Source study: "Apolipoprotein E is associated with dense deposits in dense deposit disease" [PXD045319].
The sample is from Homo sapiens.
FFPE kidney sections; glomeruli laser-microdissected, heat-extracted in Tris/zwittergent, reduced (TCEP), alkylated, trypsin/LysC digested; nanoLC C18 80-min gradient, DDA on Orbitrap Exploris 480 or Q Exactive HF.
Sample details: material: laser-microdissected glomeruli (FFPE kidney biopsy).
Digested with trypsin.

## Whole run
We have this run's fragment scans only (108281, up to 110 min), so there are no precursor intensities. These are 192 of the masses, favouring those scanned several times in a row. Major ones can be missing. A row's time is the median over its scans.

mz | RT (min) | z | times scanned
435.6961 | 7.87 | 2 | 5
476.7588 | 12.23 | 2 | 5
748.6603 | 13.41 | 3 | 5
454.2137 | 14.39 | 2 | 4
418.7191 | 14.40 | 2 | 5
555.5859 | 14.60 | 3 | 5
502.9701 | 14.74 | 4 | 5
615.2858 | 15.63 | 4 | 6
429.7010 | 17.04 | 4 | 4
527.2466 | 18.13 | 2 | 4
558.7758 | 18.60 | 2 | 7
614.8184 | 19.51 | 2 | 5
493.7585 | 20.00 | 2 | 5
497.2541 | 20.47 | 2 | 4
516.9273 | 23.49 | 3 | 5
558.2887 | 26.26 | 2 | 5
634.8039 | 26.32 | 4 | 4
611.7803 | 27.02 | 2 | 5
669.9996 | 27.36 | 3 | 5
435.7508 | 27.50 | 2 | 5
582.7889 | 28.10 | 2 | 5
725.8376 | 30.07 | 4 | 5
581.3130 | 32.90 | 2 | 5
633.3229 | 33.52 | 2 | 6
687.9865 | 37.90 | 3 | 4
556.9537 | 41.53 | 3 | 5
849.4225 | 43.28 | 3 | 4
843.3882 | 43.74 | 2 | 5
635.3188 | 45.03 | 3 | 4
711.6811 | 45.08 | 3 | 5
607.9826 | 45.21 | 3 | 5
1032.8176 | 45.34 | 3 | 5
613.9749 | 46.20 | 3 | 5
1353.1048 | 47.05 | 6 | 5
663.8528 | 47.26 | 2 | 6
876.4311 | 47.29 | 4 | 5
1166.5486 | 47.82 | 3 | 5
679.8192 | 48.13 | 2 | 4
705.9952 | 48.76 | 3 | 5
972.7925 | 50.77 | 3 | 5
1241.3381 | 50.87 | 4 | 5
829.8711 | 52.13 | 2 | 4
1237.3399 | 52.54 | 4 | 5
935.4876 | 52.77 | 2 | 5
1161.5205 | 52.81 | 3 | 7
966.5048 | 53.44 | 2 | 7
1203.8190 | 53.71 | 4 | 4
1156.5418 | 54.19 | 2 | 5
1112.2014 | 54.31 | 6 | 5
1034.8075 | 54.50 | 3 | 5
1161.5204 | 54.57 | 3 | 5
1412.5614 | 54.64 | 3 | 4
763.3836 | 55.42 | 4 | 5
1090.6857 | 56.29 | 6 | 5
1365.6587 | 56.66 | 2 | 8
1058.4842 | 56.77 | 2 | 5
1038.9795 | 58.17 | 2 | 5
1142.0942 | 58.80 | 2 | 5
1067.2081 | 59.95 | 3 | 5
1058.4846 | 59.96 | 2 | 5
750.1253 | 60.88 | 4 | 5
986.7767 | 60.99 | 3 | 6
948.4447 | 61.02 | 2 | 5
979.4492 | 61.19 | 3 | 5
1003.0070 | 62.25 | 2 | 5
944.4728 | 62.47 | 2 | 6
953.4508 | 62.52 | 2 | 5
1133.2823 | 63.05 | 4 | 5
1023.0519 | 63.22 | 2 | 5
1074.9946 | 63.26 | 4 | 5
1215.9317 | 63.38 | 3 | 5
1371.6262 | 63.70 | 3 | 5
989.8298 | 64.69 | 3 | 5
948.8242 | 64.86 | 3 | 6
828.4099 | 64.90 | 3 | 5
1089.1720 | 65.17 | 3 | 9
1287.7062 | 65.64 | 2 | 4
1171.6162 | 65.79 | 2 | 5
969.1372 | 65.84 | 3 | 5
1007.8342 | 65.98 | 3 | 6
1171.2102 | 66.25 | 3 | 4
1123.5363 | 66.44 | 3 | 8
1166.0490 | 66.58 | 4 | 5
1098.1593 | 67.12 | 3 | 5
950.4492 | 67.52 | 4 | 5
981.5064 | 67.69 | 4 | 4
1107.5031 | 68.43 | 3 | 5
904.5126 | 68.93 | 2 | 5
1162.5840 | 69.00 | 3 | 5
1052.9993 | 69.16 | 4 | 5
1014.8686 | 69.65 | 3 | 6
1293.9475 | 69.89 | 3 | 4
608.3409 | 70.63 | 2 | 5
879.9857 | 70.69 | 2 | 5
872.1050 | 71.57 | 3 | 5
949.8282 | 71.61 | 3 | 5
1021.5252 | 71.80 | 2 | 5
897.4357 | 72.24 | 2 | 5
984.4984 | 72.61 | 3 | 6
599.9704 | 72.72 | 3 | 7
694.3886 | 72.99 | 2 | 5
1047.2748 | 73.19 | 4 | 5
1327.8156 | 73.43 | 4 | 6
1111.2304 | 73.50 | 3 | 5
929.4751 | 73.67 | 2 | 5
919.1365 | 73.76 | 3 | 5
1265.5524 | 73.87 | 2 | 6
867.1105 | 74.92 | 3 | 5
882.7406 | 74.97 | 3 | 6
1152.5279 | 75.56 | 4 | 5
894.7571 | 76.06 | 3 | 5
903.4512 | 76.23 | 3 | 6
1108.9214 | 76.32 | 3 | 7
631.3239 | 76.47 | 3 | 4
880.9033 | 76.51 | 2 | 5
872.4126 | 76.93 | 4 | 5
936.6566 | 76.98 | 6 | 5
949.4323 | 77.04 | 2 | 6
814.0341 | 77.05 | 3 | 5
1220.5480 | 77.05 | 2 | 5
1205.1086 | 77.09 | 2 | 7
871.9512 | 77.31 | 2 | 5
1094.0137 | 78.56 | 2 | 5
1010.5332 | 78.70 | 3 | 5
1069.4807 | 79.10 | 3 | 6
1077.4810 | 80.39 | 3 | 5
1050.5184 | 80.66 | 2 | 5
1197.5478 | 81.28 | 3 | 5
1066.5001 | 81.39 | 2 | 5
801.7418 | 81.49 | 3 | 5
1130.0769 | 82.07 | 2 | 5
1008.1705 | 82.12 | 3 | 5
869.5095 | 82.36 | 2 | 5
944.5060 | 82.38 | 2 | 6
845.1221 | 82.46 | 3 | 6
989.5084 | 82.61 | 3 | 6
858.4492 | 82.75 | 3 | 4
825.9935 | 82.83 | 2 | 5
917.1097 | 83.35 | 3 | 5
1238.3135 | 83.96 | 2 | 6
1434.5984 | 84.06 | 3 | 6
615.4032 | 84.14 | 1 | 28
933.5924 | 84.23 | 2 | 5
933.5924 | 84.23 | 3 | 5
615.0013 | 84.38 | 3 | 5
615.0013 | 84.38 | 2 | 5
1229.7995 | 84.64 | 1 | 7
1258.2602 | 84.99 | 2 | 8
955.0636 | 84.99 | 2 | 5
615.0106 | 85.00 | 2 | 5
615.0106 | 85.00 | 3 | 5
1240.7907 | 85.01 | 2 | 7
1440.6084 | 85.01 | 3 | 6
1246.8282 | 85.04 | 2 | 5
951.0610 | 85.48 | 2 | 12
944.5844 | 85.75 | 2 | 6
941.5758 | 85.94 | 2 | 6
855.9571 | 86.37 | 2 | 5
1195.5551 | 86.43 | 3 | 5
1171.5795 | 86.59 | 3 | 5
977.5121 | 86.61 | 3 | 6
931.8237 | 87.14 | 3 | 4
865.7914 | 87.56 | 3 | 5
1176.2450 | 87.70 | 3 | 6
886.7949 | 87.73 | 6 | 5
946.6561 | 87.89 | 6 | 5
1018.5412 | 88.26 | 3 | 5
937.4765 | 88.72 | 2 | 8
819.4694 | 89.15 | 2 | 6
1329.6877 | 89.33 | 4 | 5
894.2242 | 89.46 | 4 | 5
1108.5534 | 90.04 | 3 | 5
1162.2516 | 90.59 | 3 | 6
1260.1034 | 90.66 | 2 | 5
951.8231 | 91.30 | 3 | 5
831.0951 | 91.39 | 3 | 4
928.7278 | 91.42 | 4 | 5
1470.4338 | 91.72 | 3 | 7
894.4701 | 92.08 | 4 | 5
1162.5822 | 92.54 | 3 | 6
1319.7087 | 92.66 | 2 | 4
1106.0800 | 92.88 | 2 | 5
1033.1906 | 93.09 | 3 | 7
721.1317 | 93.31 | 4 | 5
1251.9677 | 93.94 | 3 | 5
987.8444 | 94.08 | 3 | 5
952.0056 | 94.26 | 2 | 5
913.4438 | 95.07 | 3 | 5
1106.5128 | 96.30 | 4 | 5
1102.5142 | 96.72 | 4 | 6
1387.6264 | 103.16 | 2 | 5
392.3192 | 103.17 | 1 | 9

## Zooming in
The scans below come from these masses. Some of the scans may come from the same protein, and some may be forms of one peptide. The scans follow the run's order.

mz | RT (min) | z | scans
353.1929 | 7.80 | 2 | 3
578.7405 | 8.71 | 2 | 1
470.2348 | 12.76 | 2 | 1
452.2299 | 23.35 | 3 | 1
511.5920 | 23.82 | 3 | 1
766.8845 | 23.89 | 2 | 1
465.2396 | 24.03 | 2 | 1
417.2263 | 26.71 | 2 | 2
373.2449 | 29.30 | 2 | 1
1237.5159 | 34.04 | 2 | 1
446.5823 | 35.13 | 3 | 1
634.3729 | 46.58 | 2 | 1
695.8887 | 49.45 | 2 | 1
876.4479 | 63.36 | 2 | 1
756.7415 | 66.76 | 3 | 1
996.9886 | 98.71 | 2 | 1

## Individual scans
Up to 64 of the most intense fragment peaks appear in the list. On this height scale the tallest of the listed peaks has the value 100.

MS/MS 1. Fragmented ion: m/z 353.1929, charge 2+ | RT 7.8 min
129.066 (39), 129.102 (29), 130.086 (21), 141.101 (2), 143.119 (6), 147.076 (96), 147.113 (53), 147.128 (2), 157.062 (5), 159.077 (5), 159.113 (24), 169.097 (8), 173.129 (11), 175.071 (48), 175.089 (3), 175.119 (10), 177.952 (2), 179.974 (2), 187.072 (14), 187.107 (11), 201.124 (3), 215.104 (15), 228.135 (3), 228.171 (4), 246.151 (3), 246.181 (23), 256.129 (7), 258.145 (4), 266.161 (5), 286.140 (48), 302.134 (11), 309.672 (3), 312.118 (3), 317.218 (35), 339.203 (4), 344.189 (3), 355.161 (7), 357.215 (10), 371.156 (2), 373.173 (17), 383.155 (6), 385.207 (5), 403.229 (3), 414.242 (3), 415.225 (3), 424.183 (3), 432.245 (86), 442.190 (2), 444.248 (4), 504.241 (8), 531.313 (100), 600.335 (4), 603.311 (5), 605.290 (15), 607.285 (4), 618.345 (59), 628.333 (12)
What it could be:
- SSVDAVK | near certain
Protein: Collagen alpha-1(VI) chain (COL6A1, P12109)
Fragment assignments: 531.313 = y_5 | 147.076 = a_2 | 432.245 = y_4 | 618.345 = y_6 | 147.113 = y_1 | 286.140 = VDA internal | 175.071 = b_2 | 317.218 = y_3 | 129.102 = y_1-18 | 159.113 = SV-28 internal | 246.181 = y_2 | 130.086 = y_1-17 | 373.173 = SVDA internal | 215.104 = VD internal | 187.072 = DA internal | 302.134 = SVD internal | 187.107 = SV internal | 169.097 = SV-18 internal | 256.129 = b_3-18 | 385.207 = VDAV internal | 157.062 = b_2-18 | 266.161 = y_5^2+ | 159.077 = DA-28 internal | 600.335 = y_6-18 | 228.171 = y_2-18 | 344.189 = precursor-18^2+ | 309.672 = y_6^2+ | 371.156 = b_4-18 | 442.190 = b_5-18

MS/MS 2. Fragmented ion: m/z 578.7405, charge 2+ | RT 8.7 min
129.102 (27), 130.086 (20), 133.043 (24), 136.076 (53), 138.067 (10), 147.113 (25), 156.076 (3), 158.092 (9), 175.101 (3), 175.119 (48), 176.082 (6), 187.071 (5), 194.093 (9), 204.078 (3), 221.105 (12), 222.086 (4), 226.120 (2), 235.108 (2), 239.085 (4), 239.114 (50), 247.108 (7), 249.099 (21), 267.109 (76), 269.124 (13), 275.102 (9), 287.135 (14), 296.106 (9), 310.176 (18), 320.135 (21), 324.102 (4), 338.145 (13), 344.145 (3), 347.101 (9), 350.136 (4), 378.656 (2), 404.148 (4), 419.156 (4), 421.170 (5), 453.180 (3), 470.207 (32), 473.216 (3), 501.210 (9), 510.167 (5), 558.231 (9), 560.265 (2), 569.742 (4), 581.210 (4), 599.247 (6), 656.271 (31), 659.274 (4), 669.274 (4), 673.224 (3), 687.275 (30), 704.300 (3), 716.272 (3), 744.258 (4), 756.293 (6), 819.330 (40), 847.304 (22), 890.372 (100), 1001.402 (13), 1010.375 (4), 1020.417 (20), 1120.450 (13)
What it could be:
- HEAYGEC[Carbamidomethyl]YK | near certain
Protein: Collagen alpha-2(VI) chain (COL6A2, P12110)
Fragment assignments: 890.372 = y_7 | 267.109 = b_2 | 136.076 = imm. Y | 239.114 = a_2 | 819.330 = y_6 | 470.207 = y_3 | 656.271 = y_5 | 687.275 = b_6 | 129.102 = y_1-18 | 147.113 = y_1 | 133.043 = imm. C(cam) | 847.304 = b_7 | 320.135 = b_3-18 | 249.099 = b_2-18 | 130.086 = y_1-17 | 310.176 = y_2 | 338.145 = b_3 | 1001.402 = y_8-18 | 501.210 = b_4 | 558.231 = b_5 | 347.101 = GEC[Carbamidomethyl] internal | 296.106 = C[Carbamidomethyl]Y-28 internal | 599.247 = y_4 | 510.167 = YGEC[Carbamidomethyl] internal | 187.071 = GE internal | 421.170 = EAYG internal | 350.136 = YGE internal | 659.274 = a_6 | 1010.375 = b_8 | 324.102 = C[Carbamidomethyl]Y internal | 473.216 = a_4 | 453.180 = y_3-17 | 235.108 = AY internal

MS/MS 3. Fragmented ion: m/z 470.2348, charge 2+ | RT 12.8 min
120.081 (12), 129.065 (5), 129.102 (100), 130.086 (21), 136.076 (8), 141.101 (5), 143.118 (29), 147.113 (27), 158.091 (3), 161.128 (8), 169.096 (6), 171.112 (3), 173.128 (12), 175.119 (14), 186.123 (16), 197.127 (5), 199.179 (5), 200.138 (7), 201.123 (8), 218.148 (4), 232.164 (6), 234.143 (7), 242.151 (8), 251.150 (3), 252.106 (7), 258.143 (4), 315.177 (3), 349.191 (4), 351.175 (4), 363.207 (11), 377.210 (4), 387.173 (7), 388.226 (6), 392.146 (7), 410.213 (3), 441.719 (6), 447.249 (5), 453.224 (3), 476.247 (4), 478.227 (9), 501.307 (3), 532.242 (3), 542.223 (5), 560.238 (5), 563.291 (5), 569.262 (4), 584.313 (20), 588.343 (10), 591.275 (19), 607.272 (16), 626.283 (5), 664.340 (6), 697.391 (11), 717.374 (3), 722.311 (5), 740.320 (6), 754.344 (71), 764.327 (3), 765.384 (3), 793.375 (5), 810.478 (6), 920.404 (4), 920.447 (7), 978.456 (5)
What it could be: unknown

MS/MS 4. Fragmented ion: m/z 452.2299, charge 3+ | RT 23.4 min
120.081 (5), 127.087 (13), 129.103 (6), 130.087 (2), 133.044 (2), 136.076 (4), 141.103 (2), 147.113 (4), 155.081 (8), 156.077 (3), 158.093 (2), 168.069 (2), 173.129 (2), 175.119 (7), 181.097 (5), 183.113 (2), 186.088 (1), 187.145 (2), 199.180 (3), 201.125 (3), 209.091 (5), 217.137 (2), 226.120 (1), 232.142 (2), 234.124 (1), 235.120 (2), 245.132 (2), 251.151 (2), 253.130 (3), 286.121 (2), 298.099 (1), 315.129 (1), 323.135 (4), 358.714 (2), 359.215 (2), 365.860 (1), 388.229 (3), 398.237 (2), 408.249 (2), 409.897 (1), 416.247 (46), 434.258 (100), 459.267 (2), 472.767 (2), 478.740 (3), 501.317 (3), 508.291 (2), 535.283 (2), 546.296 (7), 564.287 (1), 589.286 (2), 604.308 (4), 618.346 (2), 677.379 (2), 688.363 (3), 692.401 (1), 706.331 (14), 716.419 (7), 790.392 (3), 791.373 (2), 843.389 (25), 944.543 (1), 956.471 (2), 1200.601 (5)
What it could be:
- GPMIIHC[Carbamidomethyl]SAGVGR | near certain
Protein: Receptor-type tyrosine-protein phosphatase O (PTPRO, Q16827)
Fragment assignments: 843.389 = y_8 | 706.331 = y_7 | 127.087 = a_2 | 155.081 = b_2 | 546.296 = y_6 | 175.119 = y_1 | 1200.601 = y_11 | 388.229 = y_4 | 478.740 = y_9^2+ | 286.121 = b_3 | 956.471 = y_9 | 133.044 = imm. C(cam) | 459.267 = y_5 | 535.283 = y_10^2+ | 158.093 = y_1-17 | 232.142 = y_2 | 791.373 = b_7-18

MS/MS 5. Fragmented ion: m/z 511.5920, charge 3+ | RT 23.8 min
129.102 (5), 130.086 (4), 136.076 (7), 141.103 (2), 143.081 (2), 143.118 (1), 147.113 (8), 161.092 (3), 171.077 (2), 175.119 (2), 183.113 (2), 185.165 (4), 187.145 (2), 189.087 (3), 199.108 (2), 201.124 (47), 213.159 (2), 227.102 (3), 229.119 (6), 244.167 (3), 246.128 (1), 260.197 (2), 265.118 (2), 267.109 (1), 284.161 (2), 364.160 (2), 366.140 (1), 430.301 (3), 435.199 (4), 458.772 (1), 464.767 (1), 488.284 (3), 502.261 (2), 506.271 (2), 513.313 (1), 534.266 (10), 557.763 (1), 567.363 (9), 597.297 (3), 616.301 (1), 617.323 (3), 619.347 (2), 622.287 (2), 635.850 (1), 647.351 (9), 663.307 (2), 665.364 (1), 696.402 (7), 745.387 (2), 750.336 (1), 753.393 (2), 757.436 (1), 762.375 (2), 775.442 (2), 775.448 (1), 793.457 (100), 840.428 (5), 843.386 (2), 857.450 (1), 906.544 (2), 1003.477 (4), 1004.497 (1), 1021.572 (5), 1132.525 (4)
What it could be:
- STLVEYSGVSHEPK | near certain
Protein: Receptor-type tyrosine-protein phosphatase O (PTPRO, Q16827)
Fragment assignments: 147.113 = y_1 | 136.076 = imm. Y | 840.428 = y_8 | 129.102 = y_1-18 | 1132.525 = y_10 | 130.086 = y_1-17 | 1003.477 = y_9 | 244.167 = y_2 | 161.092 = a_2 | 189.087 = b_2 | 597.297 = y_5 | 284.161 = b_3-18 | 753.393 = y_7 | 762.375 = b_7-18 | 171.077 = b_2-18 | 557.763 = y_10-18^2+ | 616.301 = y_11^2+
Likely also present: DLPEHAVLK/2 at m/z 511.29, with 229.119 = b_2 | 260.197 = y_2 | 430.301 = y_4 | 567.363 = y_5 | 663.307 = b_6 | 696.402 = y_6 | 793.457 = y_7 | 906.544 = y_8

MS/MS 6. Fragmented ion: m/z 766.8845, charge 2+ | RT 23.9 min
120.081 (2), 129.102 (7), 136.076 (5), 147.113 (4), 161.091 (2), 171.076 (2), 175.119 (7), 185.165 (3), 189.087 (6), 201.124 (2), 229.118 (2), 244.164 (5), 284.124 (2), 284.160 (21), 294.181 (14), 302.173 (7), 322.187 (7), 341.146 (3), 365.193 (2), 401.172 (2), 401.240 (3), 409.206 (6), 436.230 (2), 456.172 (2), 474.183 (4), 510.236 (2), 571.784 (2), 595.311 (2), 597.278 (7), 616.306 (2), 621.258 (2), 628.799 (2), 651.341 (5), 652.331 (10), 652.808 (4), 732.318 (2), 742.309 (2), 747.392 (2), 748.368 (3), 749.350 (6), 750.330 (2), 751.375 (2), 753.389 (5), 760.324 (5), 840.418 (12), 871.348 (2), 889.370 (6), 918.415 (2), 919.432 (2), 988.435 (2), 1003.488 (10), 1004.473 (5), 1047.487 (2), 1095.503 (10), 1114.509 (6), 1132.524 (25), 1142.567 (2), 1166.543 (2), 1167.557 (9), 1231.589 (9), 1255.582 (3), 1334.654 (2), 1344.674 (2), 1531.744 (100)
Same neutral mass as scan 5, at another charge and at about the same time. Shared peaks include scan 5's b_2, y_1, y_2, y_7, y_8, y_9, y_10 and y_11^2+.
What it could be:
- STLVEYSGVSHEPK | near certain
Protein: Receptor-type tyrosine-protein phosphatase O (PTPRO, Q16827)
Fragment assignments: 1132.524 = y_10 | 284.160 = b_3-18 | 840.418 = y_8 | 1003.488 = y_9 | 1231.589 = y_11 | 302.173 = b_3 | 129.102 = y_1-18 | 1114.509 = y_10-18 | 189.087 = b_2 | 753.389 = y_7 | 244.164 = y_2 | 136.076 = imm. Y | 147.113 = y_1 | 401.240 = b_4 | 1344.674 = y_12 | 171.076 = b_2-18 | 616.306 = y_11^2+ | 571.784 = b_11-18^2+ | 1142.567 = b_11-18 | 161.091 = a_2

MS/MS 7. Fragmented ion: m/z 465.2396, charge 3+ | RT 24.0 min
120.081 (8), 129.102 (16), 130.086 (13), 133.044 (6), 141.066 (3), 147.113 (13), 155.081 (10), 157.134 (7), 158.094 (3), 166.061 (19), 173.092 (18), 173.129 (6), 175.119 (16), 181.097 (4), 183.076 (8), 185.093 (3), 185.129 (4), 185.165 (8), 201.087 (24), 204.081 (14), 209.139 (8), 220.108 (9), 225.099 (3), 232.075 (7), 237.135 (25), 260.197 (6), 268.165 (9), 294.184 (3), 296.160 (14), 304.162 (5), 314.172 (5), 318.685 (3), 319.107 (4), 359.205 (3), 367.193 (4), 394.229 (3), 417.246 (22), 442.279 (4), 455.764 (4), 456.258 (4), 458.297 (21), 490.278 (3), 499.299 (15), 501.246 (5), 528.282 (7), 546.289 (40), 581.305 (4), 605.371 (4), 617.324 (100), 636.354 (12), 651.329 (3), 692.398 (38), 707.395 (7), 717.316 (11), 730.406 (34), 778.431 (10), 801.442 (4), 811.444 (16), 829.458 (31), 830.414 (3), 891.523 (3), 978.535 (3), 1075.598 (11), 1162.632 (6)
What it could be:
- C[Carbamidomethyl]ASPSLAAHGPLGR | near certain
Protein: Platelet glycoprotein IX (GP9, P14770)
Fragment assignments: 175.119 = y_1 | 499.299 = y_5 | 204.081 = a_2 | 636.354 = y_6 | 1075.598 = y_11 | 778.431 = y_8 | 707.395 = y_7 | 232.075 = b_2 | 1162.632 = y_12 | 133.044 = a_1 | 319.107 = b_3 | 442.279 = y_4 | 359.205 = y_11^3+ | 891.523 = y_9 | 318.685 = y_6^2+ | 158.094 = y_1-17

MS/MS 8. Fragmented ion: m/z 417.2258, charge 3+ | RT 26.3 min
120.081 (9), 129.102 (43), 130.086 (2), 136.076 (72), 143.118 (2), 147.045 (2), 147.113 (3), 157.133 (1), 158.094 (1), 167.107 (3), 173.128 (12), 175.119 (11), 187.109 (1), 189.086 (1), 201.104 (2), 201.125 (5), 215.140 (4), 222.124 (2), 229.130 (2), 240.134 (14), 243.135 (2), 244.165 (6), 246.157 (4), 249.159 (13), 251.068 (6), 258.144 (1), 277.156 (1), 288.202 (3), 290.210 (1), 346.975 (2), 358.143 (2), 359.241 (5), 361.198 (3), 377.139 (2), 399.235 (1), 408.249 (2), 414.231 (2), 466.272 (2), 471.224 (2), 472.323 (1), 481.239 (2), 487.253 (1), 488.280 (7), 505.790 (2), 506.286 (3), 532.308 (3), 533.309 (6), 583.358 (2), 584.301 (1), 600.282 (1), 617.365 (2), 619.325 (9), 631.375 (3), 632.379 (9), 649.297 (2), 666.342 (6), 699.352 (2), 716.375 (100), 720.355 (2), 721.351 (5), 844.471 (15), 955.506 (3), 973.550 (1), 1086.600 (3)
What it could be:
- YLEKPMEIAR | near certain
Protein: Signal transducer and activator of transcription 3 (STAT3, P40763)
Fragment assignments: 716.375 = y_6 | 136.076 = imm. Y | 844.471 = y_7 | 240.134 = EK-18 internal | 249.159 = a_2 | 175.119 = y_1 | 619.325 = y_5 | 488.280 = y_4 | 359.241 = y_3 | 215.140 = LE-28 internal | 246.157 = y_2 | 955.506 = y_8-18 | 1086.600 = y_9 | 414.231 = y_7-17^2+ | 358.143 = PME internal | 243.135 = LE internal | 699.352 = y_6-17 | 229.130 = y_2-17 | 158.094 = y_1-17 | 258.144 = EK internal | 277.156 = b_2

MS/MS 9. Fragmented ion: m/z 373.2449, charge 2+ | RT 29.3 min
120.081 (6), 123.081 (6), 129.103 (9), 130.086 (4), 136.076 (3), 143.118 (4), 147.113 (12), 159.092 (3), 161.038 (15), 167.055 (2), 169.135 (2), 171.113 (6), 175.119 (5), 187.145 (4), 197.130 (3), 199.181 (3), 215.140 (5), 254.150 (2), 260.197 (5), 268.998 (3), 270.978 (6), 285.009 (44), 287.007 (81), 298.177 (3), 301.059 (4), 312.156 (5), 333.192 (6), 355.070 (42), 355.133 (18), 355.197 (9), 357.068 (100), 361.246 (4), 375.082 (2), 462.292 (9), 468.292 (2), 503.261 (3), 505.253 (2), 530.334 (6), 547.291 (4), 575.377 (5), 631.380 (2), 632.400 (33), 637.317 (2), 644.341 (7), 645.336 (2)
What it could be:
- LGITTIK | near certain
Protein: Glycine amidinotransferase, mitochondrial (GATM, P50440)
Fragment assignments: 632.400 = y_6 | 147.113 = y_1 | 129.103 = y_1-18 | 462.292 = y_4 | 171.113 = b_2 | 260.197 = y_2 | 575.377 = y_5 | 130.086 = y_1-17 | 361.246 = y_3 | 143.118 = a_2

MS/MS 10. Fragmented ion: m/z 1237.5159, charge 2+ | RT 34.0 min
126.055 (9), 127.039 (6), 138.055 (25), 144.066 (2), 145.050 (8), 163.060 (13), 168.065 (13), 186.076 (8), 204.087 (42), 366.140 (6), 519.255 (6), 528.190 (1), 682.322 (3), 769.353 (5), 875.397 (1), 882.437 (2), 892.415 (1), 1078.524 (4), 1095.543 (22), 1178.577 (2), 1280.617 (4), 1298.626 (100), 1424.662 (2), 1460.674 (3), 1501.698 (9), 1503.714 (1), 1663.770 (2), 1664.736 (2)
What it could be:
- VN[Glycan:HexNAc2Hex6]ISYWEGK | very likely
Protein: Receptor-type tyrosine-protein phosphatase O (PTPRO, Q16827)
Fragment assignments: 1298.626 = Y1 | 204.087 = HexNAc oxonium | 138.055 = HexNAc fragment oxonium | 1095.543 = Y0 | 168.065 = HexNAc-2H2O oxonium | 1501.698 = Y2 | 186.076 = HexNAc-H2O oxonium | 366.140 = HexHexNAc oxonium | 519.255 = y_4 | 769.353 = y_6 | 682.322 = y_5 | 1663.770 = Y3 | 882.437 = y_7 | 144.066 = HexNAc fragment oxonium | 528.190 = Hex2HexNAc oxonium | 892.415 = b_7 | 875.397 = b_7-17

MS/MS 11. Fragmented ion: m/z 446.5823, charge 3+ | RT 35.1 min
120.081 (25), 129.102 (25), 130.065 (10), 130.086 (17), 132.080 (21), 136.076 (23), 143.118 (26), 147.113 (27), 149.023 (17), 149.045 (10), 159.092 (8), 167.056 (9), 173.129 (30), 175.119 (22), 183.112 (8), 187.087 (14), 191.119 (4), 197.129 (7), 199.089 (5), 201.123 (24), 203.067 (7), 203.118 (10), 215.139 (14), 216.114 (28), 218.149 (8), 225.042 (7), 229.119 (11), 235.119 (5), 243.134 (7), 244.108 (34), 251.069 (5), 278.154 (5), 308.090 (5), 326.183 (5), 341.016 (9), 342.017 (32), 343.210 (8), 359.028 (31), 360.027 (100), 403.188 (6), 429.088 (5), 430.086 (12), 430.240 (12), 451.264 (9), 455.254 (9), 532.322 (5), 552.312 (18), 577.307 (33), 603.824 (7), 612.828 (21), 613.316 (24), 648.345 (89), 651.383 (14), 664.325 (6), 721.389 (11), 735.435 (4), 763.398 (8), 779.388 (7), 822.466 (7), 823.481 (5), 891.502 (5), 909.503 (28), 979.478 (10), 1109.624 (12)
What it could be:
- IDSLSSFK[Methyl]EAVK | likely
- IDSLSSFKE[Methyl]AVK | long shot
Localization is not certain.
Protein: Collagen alpha-2(VI) chain (COL6A2, P12110)
Fragment assignments (top candidate): 909.503 = y_8 | 147.113 = y_1 | 120.081 = imm. F | 129.102 = y_1-18 | 201.123 = a_2 | 612.828 = y_11^2+ | 130.086 = y_1-17 | 1109.624 = y_10 | 229.119 = b_2 | 455.254 = y_8^2+ | 603.824 = y_11-18^2+ | 822.466 = y_7 | 891.502 = y_8-18 | 735.435 = y_6

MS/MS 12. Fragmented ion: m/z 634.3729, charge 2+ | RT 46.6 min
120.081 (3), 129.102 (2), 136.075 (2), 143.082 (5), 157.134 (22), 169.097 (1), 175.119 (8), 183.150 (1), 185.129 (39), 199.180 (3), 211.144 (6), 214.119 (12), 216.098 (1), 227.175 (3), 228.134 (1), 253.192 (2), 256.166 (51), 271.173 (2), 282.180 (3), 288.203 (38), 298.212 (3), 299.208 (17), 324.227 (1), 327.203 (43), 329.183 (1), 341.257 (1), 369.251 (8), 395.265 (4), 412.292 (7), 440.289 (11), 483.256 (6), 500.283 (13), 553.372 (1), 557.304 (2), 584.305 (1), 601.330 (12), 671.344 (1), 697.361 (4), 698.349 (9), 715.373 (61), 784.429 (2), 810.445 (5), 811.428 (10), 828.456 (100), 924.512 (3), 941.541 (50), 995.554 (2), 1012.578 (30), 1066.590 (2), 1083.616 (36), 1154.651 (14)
What it could be:
- IAAAILNTPDLR | near certain
Protein: Aspartate aminotransferase, mitochondrial (GOT2, P00505)
Fragment assignments: 828.456 = y_7 | 715.373 = y_6 | 256.166 = b_3 | 941.541 = y_8 | 327.203 = b_4 | 185.129 = b_2 | 288.203 = y_2 | 1083.616 = y_10 | 1012.578 = y_9 | 157.134 = a_2 | 299.208 = a_4 | 1154.651 = y_11 | 500.283 = y_4 | 601.330 = y_5 | 214.119 = AAA internal | 440.289 = b_5 | 811.428 = y_7-17 | 698.349 = y_6-17 | 369.251 = AAIL internal | 175.119 = y_1 | 412.292 = a_5 | 483.256 = y_4-17 | 810.445 = y_7-18 | 143.082 = AA internal | 697.361 = y_6-18 | 924.512 = y_8-17 | 199.180 = IL-28 internal | 298.212 = AIL internal | 227.175 = IL internal | 271.173 = y_2-17 | 1066.590 = y_10-17 | 995.554 = y_9-17 | 329.183 = LNT internal | 216.098 = NT internal | 228.134 = LN internal | 584.305 = y_5-17 | 553.372 = b_6

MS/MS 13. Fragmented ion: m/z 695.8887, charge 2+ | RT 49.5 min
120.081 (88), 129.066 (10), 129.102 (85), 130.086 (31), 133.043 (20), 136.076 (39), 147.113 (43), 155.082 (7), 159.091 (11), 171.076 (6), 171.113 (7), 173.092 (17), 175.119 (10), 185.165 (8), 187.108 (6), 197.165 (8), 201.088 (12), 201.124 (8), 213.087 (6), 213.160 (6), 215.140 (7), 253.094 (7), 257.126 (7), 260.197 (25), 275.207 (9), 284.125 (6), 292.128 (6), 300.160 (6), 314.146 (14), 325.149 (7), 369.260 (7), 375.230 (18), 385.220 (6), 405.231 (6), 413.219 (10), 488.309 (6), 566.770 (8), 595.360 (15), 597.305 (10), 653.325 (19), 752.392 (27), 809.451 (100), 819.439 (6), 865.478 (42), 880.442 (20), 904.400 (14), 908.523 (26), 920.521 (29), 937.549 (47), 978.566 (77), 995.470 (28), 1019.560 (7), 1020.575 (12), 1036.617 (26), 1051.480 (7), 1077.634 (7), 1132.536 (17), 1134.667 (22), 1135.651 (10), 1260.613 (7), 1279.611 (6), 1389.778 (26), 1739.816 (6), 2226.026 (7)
What it could be:
- GAQGVILVYDVTR | near certain
Protein: Ras-related protein Rab-18 (RAB18, Q9NP72)
Fragment assignments: 978.566 = y_8 | 865.478 = y_7 | 136.076 = imm. Y | 752.392 = y_6 | 1134.667 = y_10 | 653.325 = y_5 | 375.230 = y_3 | 314.146 = b_4 | 175.119 = y_1 | 413.219 = b_5 | 129.066 = b_2 | 1077.634 = y_9 | 257.126 = b_3 | 385.220 = a_5
Likely also present: LVRPEVDVMC[Carbamidomethyl]TAFHDNEETFLKK/4 at m/z 695.35, with 147.113 = y_1 | 213.160 = b_2 | 275.207 = y_2 | 369.260 = b_3 | 595.360 = b_5 | 809.451 = b_7 | 908.523 = b_8 | 1739.816 = y_14

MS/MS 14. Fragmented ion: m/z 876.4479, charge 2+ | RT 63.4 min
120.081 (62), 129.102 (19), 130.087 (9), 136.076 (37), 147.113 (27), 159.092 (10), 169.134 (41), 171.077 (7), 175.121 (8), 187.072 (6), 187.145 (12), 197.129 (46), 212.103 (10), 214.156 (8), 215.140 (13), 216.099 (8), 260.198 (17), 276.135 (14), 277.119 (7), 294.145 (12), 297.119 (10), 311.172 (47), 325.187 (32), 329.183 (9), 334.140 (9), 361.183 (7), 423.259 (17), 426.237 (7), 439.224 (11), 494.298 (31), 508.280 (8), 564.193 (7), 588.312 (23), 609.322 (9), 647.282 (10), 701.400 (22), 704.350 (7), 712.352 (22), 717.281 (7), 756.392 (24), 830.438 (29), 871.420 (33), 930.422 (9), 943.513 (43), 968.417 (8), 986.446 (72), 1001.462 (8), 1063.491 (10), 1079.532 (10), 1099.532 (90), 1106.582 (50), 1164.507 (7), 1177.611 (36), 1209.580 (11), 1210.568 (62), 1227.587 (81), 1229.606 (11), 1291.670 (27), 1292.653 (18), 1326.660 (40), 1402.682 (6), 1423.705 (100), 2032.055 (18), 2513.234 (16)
What it could be:
- LTNPVQLDDFDAYIK | near certain
Protein: Receptor-type tyrosine-protein phosphatase O (PTPRO, Q16827)
Fragment assignments: 1423.705 = y_12 | 1099.532 = y_9 | 1227.587 = y_10 | 986.446 = y_8 | 1210.568 = y_10-17 | 120.081 = imm. F | 311.172 = b_3-18 | 197.129 = b_2-18 | 1326.660 = y_11 | 136.076 = imm. Y | 871.420 = y_7 | 325.187 = PVQ internal | 494.298 = y_4 | 147.113 = y_1 | 756.392 = y_6 | 712.352 = y_12^2+ | 129.102 = y_1-18 | 260.198 = y_2 | 423.259 = y_3 | 215.140 = b_2 | 187.145 = a_2 | 1209.580 = y_10-18 | 212.103 = NP internal | 609.322 = y_5 | 130.087 = y_1-17 | 334.140 = FDA internal | 329.183 = b_3 | 216.099 = TN internal | 508.280 = b_5-17 | 426.237 = b_4 | 187.072 = DA internal

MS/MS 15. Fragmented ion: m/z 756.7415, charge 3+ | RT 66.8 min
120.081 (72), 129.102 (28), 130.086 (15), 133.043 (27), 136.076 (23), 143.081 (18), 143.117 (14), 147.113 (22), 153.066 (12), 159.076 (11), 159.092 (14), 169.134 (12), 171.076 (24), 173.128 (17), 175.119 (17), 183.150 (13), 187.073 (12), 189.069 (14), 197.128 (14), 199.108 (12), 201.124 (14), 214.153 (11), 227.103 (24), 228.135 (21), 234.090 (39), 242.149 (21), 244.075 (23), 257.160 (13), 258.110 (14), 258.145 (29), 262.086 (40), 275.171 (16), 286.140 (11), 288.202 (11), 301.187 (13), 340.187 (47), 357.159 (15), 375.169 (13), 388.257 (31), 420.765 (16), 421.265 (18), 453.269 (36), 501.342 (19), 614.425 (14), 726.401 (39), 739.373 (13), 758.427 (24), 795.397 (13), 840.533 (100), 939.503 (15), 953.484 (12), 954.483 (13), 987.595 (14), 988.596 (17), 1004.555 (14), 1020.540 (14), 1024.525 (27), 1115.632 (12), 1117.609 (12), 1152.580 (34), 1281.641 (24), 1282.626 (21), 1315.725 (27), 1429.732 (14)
What it could be:
- C[Carbamidomethyl]TIQVTHLAQEFPEIIIQK | near certain
Protein: Platelet endothelial cell adhesion molecule (PECAM1, P16284)
Fragment assignments: 840.533 = y_7 | 120.081 = imm. F | 340.187 = PEI internal | 262.086 = b_2 | 234.090 = a_2 | 453.269 = PEII internal | 1152.580 = b_10 | 388.257 = y_3 | 258.145 = y_2-17 | 129.102 = y_1-18 | 1024.525 = b_9 | 1315.725 = y_11 | 133.043 = a_1 | 1281.641 = b_11 | 227.103 = PE internal | 244.075 = b_2-18 | 147.113 = y_1 | 242.149 = IQ internal | 228.135 = QV internal | 501.342 = y_4 | 173.128 = VT-28 internal | 988.596 = y_8 isotope | 420.765 = y_7^2+ | 275.171 = y_2 | 130.086 = y_1-17 | 357.159 = b_3-18 | 987.595 = y_8 | 258.110 = QE internal | 201.124 = VT internal | 614.425 = y_5 | 375.169 = b_3 | 954.483 = b_8 isotope | 257.160 = y_2-18 | 199.108 = PE-28 internal | 953.484 = b_8

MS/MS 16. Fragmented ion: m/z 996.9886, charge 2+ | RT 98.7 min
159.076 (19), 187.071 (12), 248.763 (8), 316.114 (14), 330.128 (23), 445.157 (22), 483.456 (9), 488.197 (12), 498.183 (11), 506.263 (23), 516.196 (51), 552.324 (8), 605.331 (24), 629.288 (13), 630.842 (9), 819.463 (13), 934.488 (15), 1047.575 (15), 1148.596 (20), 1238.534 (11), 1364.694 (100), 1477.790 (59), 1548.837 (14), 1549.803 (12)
What it could be:
- DAEEAISQ[Deamidated]TIDTIVDMIK | very likely
Protein: Collagen alpha-1(VI) chain (COL6A1, P12109)
Fragment assignments: 1364.694 = y_12 | 1477.790 = y_13 | 516.196 = b_5 | 605.331 = y_5 | 330.128 = AEE internal | 506.263 = y_4 | 445.157 = b_4 | 159.076 = a_2 | 934.488 = y_8 | 1047.575 = y_9 | 1548.837 = y_14 | 316.114 = b_3 | 819.463 = y_7 | 629.288 = b_6 | 187.071 = b_2 | 488.197 = a_5 | 498.183 = b_5-18

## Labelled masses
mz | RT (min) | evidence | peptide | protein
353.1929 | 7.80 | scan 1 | SSVDAVK | COL6A1
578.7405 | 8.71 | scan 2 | HEAYGEC[Carbamidomethyl]YK | COL6A2
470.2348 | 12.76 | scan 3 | unassigned | -
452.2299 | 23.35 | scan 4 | GPMIIHC[Carbamidomethyl]SAGVGR | PTPRO
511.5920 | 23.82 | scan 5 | STLVEYSGVSHEPK | PTPRO
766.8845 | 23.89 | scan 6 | STLVEYSGVSHEPK | PTPRO
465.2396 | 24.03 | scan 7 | C[Carbamidomethyl]ASPSLAAHGPLGR | GP9
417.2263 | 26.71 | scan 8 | YLEKPMEIAR | STAT3
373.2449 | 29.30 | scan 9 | LGITTIK | GATM
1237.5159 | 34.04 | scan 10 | VN[Glycan:HexNAc2Hex6]ISYWEGK | PTPRO
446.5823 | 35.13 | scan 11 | IDSLSSFK[Methyl]EAVK (site uncertain) | COL6A2
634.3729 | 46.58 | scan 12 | IAAAILNTPDLR | GOT2
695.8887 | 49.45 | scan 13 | GAQGVILVYDVTR | RAB18
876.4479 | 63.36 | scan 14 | LTNPVQLDDFDAYIK | PTPRO
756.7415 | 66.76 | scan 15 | C[Carbamidomethyl]TIQVTHLAQEFPEIIIQK | PECAM1
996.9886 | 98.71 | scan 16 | DAEEAISQ[Deamidated]TIDTIVDMIK | COL6A1

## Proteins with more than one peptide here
- Scans 1 and 16: 2 peptides of Collagen alpha-1(VI) chain (COL6A1, P12109). These scans cover residues 115-121 and 223-240 of its 1028 residues.
- Scans 2 and 11: 2 peptides of Collagen alpha-2(VI) chain (COL6A2, P12110). These scans cover residues 240-248 and 681-692 of its 1019 residues.
- Scans 4, 5, 6, 10 and 14: 4 peptides of Receptor-type tyrosine-protein phosphatase O (PTPRO, Q16827). These scans cover residues 153-161, 203-216, 914-928 and 1130-1142 of its 1216 residues.